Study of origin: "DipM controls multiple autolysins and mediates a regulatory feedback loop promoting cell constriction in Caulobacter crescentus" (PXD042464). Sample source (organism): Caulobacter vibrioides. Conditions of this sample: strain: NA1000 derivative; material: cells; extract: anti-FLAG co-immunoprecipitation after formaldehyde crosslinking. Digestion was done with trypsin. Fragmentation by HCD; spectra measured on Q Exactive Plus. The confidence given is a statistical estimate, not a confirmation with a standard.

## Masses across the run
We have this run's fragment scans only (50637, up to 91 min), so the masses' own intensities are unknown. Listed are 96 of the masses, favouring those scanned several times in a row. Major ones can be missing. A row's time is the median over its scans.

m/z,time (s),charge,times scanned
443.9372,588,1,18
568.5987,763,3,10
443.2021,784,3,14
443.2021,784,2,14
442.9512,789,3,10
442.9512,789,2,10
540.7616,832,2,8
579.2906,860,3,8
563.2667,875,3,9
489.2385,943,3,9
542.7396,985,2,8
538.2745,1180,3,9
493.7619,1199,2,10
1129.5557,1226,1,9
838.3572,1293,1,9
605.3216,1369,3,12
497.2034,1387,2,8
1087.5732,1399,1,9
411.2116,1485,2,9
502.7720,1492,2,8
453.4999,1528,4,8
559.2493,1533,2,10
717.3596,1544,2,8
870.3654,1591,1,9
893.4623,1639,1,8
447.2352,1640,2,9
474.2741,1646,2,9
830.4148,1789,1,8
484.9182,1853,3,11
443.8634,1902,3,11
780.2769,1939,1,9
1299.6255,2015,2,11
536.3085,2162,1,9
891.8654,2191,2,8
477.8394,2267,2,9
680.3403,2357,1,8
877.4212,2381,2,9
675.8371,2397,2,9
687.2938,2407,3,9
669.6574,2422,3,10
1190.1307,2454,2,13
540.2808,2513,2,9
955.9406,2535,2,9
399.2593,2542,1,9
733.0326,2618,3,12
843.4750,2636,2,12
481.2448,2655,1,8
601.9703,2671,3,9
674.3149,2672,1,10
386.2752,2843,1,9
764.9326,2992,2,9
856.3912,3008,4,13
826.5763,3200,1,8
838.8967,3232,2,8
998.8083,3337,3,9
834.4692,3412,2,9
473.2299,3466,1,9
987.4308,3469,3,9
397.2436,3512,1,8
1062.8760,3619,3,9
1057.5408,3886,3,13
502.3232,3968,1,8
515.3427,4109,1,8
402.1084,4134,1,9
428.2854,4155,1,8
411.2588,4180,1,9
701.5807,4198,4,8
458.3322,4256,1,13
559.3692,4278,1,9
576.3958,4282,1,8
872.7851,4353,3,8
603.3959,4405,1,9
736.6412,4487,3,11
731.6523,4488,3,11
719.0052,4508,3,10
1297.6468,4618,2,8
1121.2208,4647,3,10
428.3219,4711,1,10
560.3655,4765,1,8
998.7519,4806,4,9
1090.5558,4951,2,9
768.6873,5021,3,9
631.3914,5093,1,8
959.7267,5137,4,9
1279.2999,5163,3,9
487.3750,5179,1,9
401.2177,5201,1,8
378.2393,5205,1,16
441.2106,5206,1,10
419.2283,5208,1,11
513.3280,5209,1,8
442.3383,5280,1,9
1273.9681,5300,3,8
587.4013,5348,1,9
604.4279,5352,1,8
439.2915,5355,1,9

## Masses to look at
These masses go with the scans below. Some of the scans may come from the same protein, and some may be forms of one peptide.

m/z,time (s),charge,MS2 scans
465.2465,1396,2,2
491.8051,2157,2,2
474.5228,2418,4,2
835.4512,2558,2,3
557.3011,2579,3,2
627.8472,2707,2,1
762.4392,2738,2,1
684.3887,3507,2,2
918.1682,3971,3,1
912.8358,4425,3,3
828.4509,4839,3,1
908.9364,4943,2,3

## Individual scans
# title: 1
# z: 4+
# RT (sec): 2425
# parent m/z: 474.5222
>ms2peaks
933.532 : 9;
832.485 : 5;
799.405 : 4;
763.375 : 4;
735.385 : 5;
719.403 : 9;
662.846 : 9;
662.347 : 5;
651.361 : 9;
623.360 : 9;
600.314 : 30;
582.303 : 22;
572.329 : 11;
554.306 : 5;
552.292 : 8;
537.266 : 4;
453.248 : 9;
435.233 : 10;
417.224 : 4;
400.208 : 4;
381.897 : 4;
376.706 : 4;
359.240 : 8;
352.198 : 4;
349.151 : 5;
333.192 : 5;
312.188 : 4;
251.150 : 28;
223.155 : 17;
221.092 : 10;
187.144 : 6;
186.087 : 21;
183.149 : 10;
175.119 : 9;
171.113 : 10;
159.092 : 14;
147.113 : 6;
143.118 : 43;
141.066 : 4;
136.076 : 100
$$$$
Explained peaks:
175.119,y1 +R
359.240,y3 +AL
662.846,b14++
600.314,b6-H2O
Peptide: GGTRFVVLGHGEGGLVALR
Probability correct: 60%
Next best: -
From: Lysophospholipase L2 (CCNA_01808, A0A0H3C897), if the peptide is right

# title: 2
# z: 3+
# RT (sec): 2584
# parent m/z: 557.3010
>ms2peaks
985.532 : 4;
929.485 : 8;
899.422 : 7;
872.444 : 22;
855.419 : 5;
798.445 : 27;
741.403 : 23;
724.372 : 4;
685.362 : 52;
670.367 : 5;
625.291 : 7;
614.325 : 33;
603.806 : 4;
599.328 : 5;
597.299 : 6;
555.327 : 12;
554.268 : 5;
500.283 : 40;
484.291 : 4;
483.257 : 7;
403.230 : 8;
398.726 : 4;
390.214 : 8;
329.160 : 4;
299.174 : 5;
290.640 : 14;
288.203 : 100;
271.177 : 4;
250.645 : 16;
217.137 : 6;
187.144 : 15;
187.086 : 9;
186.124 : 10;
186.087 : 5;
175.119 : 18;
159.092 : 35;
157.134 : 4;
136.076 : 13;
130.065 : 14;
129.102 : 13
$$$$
Explained peaks:
175.119,y1 +R
288.203,y2 +L
403.230,y3 +D
500.283,y4 +P
250.645,y4++
614.325,y5 +N
685.362,y6 +A
798.445,y7 +L
929.485,y8 +M
186.124,b2 +GK
484.291,b5 +VQA
555.327,b6 +A
741.403,b7 +W
872.444,b8 +M
985.532,b9 +L
271.177,y2-NH3
483.257,y4-NH3
597.299,y5-NH3
724.372,b7-NH3
855.419,b8-NH3
186.087,int AN
299.174,int VQA
329.160,int AAW
159.092,W immonium
Peptide: GKVQAAWMLANPDLR
Probability correct: 98%
Next best: -
From: Lysophospholipase L2 (CCNA_01808, A0A0H3C897)

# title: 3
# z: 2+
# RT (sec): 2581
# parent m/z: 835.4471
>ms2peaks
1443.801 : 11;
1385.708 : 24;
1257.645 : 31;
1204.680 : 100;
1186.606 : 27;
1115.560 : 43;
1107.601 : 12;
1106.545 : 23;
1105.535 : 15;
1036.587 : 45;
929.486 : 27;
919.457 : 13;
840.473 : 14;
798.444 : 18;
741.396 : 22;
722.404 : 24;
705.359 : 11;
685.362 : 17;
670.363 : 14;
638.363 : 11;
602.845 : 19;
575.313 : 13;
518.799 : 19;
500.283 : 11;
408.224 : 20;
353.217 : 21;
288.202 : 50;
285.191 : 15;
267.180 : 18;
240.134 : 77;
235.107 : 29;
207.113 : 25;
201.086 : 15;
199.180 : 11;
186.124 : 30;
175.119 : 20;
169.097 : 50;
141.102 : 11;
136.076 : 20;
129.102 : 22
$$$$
The same neutral mass as scan 2, in a different charge state and at about the same time. The peaks in common include that scan's b2, b7, y1, y2, y4, y6, y7 and y8.
Explained peaks:
175.119,y1 +R
288.202,y2 +L
500.283,y4 +PD
685.362,y6 +AN
798.444,y7 +L
929.486,y8 +M
1115.560,y9 +W
1186.606,y10 +A
1257.645,y11 +A
1385.708,y12 +Q
186.124,b2 +GK
285.191,b3 +V
741.396,b7
169.097,b2-NH3
267.180,b3-H2O
Peptide: GKVQAAWMLANPDLR
Probability correct: 99%
Next best: -
From: Lysophospholipase L2 (CCNA_01808, A0A0H3C897)
Further peaks fit a co-eluting peptide: LIPAAPAPVVAAAAPNAR, charge 2, m/z 835.49; its peaks: y7 670.363, y9 840.473, y11 1036.587, y13 1204.680, y16 1443.801

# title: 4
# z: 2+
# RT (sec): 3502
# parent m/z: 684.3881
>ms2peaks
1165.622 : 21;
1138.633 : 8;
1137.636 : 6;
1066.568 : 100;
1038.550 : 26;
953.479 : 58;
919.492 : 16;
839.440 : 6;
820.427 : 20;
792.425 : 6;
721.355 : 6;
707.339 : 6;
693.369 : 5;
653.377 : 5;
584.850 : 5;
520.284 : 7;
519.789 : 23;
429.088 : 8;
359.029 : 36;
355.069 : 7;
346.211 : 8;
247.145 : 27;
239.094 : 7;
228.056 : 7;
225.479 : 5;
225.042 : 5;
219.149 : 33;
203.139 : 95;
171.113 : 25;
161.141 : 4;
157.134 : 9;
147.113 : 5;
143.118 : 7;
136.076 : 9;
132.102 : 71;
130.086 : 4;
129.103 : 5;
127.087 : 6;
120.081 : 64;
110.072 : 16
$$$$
Explained peaks:
132.102,y1 +L
203.139,y2 +A
247.145,b2 +FV
346.211,b3 +V
653.377,b6 +LGH
839.440,b8 +GE
953.479,b10 +GG
1066.568,b11 +L
219.149,a2
143.118,int LG-CO
171.113,int LG
110.072,H immonium
120.081,F immonium
Peptide: FVVLGHGEGGLVAL
Probability correct: 99%
Next best: -
From: Lysophospholipase L2 (CCNA_01808, A0A0H3C897)

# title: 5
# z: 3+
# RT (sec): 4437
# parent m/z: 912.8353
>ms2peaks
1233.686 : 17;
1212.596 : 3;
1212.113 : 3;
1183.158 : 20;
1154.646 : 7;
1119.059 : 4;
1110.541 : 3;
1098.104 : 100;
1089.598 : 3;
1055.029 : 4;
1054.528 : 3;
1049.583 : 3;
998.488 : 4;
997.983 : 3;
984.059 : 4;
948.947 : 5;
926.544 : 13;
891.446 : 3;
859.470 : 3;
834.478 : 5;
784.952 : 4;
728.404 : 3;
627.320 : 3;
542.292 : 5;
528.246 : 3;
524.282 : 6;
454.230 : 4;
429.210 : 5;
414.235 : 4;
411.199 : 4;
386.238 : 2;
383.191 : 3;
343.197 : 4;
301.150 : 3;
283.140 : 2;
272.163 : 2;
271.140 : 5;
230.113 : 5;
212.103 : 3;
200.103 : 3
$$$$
Explained peaks:
728.404,y14++
784.952,y15++ +L
834.478,y16++ +V
926.544,y18++ +AL
984.059,y19++ +D
1049.583,y20++ +M
1098.104,y21++ +P
1154.646,y22++ +L
1183.158,y23++ +G
1233.686,y24++ +T
271.140,b3 +AAQ
429.210,b5 +TG
542.292,b6 +L
1089.598,y21-NH3++
411.199,b5-H2O
524.282,b6-H2O
200.103,int AQ
212.103,int QT-H2O
230.113,int QT
272.163,int TGL
283.140,int AQT-H2O
301.150,int AQT
528.246,int PMDAL
627.320,int PMDALV
Peptide: AAQTGLPMDALVLSSPAFGLSALPRPR
Probability correct: 90%
Next best: -
From: Lysophospholipase L2 (CCNA_01808, A0A0H3C897)

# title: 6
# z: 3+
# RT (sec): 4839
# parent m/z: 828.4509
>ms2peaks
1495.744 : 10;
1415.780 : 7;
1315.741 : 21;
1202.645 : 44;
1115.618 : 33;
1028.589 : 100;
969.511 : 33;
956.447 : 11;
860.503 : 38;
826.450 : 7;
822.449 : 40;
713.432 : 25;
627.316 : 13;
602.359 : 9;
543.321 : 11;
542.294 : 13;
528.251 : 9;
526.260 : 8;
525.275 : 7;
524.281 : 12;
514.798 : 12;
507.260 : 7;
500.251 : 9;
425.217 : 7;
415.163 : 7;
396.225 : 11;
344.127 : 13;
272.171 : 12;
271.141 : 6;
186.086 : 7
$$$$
Explained peaks:
272.171,y2 +PR
543.321,y5 +SAL
713.432,y7 +GL
860.503,y8 +F
1028.589,y10 +PA
514.798,y10++
1115.618,y11 +S
1202.645,y12 +S
1315.741,y13 +L
271.141,b3 +AAQ
542.294,b6 +TGL
956.447,b10
524.281,b6-H2O
525.275,b6-NH3
822.449,precursor-H2O+++
344.127,int PMD
415.163,int PMDA
528.251,int PMDAL
627.316,int PMDALV
Peptide: AAQTGLPMDALVLSSPAFGLSALPR
Probability correct: 90%
Next best: -
From: Lysophospholipase L2 (CCNA_01808, A0A0H3C897)

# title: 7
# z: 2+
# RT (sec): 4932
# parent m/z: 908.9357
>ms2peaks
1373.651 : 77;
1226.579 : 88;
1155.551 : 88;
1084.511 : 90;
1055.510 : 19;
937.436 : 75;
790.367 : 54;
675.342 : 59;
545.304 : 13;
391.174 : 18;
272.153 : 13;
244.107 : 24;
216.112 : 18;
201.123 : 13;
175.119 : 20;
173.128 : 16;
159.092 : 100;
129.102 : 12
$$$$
Explained peaks:
175.119,y1 +R
675.342,y7
790.367,y8 +D
937.436,y9 +F
1084.511,y10 +F
1155.551,y11 +A
1226.579,y12 +A
1373.651,y13 +F
201.123,b2 +SL
173.128,a2
216.112,int GW-CO
244.107,int GW
391.174,int GWF
159.092,W immonium
Peptide: SLGWFAAFFDASEAAAR
Probability correct: 99%
Next best: -
From: Lysophospholipase L2 (CCNA_01808, A0A0H3C897)

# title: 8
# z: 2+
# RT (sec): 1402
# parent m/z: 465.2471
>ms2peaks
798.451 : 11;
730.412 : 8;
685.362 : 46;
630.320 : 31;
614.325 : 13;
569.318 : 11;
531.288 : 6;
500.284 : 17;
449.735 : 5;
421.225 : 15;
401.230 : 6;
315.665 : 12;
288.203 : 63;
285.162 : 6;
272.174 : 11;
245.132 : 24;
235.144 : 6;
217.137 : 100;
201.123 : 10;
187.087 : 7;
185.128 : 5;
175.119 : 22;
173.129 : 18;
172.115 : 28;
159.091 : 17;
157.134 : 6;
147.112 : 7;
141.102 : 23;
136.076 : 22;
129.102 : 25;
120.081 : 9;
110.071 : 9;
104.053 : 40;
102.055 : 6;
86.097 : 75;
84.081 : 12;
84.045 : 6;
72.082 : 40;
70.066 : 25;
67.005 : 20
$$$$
Relative to scan 3, this peptide measures about 740.40 Da lighter. The peaks in common include scan 3's y1, y2, y4, y6 and y7.
Explained peaks:
175.119,y1 +R
288.203,y2 +L
500.284,y4 +PD
614.325,y5 +N
685.362,y6 +A
798.451,y7 +L
245.132,b2 +ML
217.137,a2
157.134,int LA-CO
185.128,int LA
70.066,P immonium
86.097,L/I immonium
104.053,M immonium
Peptide: MLANPDLR
Probability correct: 99%
Next best: -
From: Lysophospholipase L2 (CCNA_01808, A0A0H3C897)

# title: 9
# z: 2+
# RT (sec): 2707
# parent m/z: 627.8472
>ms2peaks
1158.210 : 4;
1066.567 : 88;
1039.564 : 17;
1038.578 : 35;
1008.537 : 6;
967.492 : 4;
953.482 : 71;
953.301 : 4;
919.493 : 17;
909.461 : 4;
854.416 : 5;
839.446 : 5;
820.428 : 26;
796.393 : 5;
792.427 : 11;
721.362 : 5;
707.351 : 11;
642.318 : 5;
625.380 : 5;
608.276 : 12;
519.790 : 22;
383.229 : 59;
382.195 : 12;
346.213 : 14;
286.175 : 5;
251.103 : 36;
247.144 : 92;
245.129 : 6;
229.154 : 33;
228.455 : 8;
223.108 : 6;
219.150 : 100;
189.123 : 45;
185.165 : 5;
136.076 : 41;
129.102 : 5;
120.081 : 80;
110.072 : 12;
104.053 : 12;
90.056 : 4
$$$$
Compared with scan 4, the neutral mass is about 113.08 Da lighter. Recurring here: that scan's b2, b3, b8, b10 and b11. Shifted by that mass: scan 4's y2 to 90.056 (y1 here).
Explained peaks:
90.056,y1 +A
189.123,y2 +V
796.393,y9
1008.537,y11 +VL
247.144,b2 +FV
346.213,b3 +V
839.446,b8
953.482,b10 +GG
1066.567,b11 +L
721.362,y8-H2O
219.150,a2
1038.578,a11
110.072,H immonium
120.081,F immonium
Peptide: FVVLGHGEGGLVA
Probability correct: 99%
Next best: -
From: Lysophospholipase L2 (CCNA_01808, A0A0H3C897)

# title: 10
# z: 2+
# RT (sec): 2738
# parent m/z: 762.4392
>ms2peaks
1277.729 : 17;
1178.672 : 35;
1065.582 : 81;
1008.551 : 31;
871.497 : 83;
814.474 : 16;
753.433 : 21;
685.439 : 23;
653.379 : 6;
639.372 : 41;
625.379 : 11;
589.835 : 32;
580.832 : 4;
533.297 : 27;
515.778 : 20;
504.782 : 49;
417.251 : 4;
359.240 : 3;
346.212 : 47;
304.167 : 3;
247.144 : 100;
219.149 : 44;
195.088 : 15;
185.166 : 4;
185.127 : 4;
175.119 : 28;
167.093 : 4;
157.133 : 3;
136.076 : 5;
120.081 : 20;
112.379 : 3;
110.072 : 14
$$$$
Compared with scan 4, this peptide measures about 156.10 Da heavier. The peaks in common include that scan's b2, b3 and b6. Shifted by that mass: that scan's y2 to 359.240 (y3 here).
Explained peaks:
175.119,y1 +R
359.240,y3 +AL
685.439,y7
814.474,y8 +E
871.497,y9 +G
1008.551,y10 +H
504.782,y10++
1065.582,y11 +G
533.297,y11++
1178.672,y12 +L
589.835,y12++
1277.729,y13 +V
639.372,y13++
247.144,b2 +FV
346.212,b3 +V
653.379,b6 +LGH
580.832,y12-H2O++
219.149,a2
625.379,a6
753.433,precursor-H2O++
157.133,int AL-CO
167.093,int GH-CO
185.127,int AL
195.088,int GH
110.072,H immonium
120.081,F immonium
Peptide: FVVLGHGEGGLVALR
Probability correct: 99%
Next best: -
From: Lysophospholipase L2 (CCNA_01808, A0A0H3C897)

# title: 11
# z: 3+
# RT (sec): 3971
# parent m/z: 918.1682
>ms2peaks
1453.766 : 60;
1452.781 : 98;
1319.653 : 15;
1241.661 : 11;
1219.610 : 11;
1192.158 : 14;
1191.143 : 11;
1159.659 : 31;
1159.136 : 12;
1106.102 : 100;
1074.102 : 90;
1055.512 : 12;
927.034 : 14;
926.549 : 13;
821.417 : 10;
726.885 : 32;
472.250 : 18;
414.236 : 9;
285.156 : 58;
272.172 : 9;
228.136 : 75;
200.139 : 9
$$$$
Against scan 5, the neutral mass is about 16.00 Da heavier. The peaks in common include scan 5's y18++. Shifted by that mass, divided by the ion's charge: that scan's y21++ to 1106.102, y23++ to 1191.143, y24++ to 1241.661.
Explained peaks:
272.172,y2 +PR
926.549,y18++
1106.102,y21++ +PM[Oxidation]D
1191.143,y23++ +GL
1241.661,y24++ +T
1074.102,y21-CH4SO++
Peptide: AAQTGLPM[Oxidation]DALVLSSPAFGLSALPRPR
Probability correct: 60%
Next best: -
From: Lysophospholipase L2 (CCNA_01808, A0A0H3C897), if the peptide is right

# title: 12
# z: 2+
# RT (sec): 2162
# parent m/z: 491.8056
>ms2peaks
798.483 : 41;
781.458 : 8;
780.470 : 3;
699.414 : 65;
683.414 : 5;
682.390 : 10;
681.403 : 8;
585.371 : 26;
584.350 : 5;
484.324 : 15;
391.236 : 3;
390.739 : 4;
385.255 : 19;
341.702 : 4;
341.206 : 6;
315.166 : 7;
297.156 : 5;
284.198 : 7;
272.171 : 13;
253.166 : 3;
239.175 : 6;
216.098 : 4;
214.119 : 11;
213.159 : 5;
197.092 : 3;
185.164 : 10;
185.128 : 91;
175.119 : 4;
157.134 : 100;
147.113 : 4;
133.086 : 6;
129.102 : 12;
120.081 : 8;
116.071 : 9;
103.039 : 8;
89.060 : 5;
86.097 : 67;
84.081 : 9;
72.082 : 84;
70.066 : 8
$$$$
Explained peaks:
116.071,y1 +P
272.171,y2 +R
385.255,y3 +I
484.324,y4 +V
585.371,y5 +T
699.414,y6 +N
798.483,y7 +V
185.128,b2 +AL
284.198,b3 +V
681.403,y6-H2O
682.390,y6-NH3
341.206,y6-H2O++
780.470,y7-H2O
781.458,y7-NH3
390.739,y7-H2O++
391.236,y7-NH3++
157.134,a2
185.164,int LV-CO
213.159,int LV
214.119,int VN
216.098,int NT
297.156,int VNT-H2O
315.166,int VNT
70.066,P immonium
72.082,V immonium
86.097,L/I immonium
Peptide: ALVNTVIRP
Probability correct: 99%
Next best: -
From: Lysophospholipase L2 (CCNA_01808, A0A0H3C897)

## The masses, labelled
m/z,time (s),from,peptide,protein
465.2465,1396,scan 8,MLANPDLR,Lysophospholipase L2 (A0A0H3C897)
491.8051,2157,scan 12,ALVNTVIRP,Lysophospholipase L2 (A0A0H3C897)
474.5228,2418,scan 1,GGTRFVVLGHGEGGLVALR (uncertain),"Lysophospholipase L2 (A0A0H3C897), if the peptide is right"
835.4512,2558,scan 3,GKVQAAWMLANPDLR,Lysophospholipase L2 (A0A0H3C897)
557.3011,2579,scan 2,GKVQAAWMLANPDLR,Lysophospholipase L2 (A0A0H3C897)
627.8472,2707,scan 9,FVVLGHGEGGLVA,Lysophospholipase L2 (A0A0H3C897)
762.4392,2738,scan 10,FVVLGHGEGGLVALR,Lysophospholipase L2 (A0A0H3C897)
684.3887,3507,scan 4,FVVLGHGEGGLVAL,Lysophospholipase L2 (A0A0H3C897)
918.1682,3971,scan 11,AAQTGLPM[Oxidation]DALVLSSPAFGLSALPRPR (uncertain),"Lysophospholipase L2 (A0A0H3C897), if the peptide is right"
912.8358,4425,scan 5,AAQTGLPMDALVLSSPAFGLSALPRPR,Lysophospholipase L2 (A0A0H3C897)
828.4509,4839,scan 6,AAQTGLPMDALVLSSPAFGLSALPR,Lysophospholipase L2 (A0A0H3C897)
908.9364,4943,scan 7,SLGWFAAFFDASEAAAR,Lysophospholipase L2 (A0A0H3C897)

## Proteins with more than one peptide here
- Scans 2, 3, 4, 5, 6, 7, 8, 9, 10 and 12: 9 peptides of Lysophospholipase L2 (CCNA_01808, A0A0H3C897). These scans cover residues 139-147, 153-194, 239-253 and 258-274 of its 358 residues. Scans 1 and 11 may belong here too.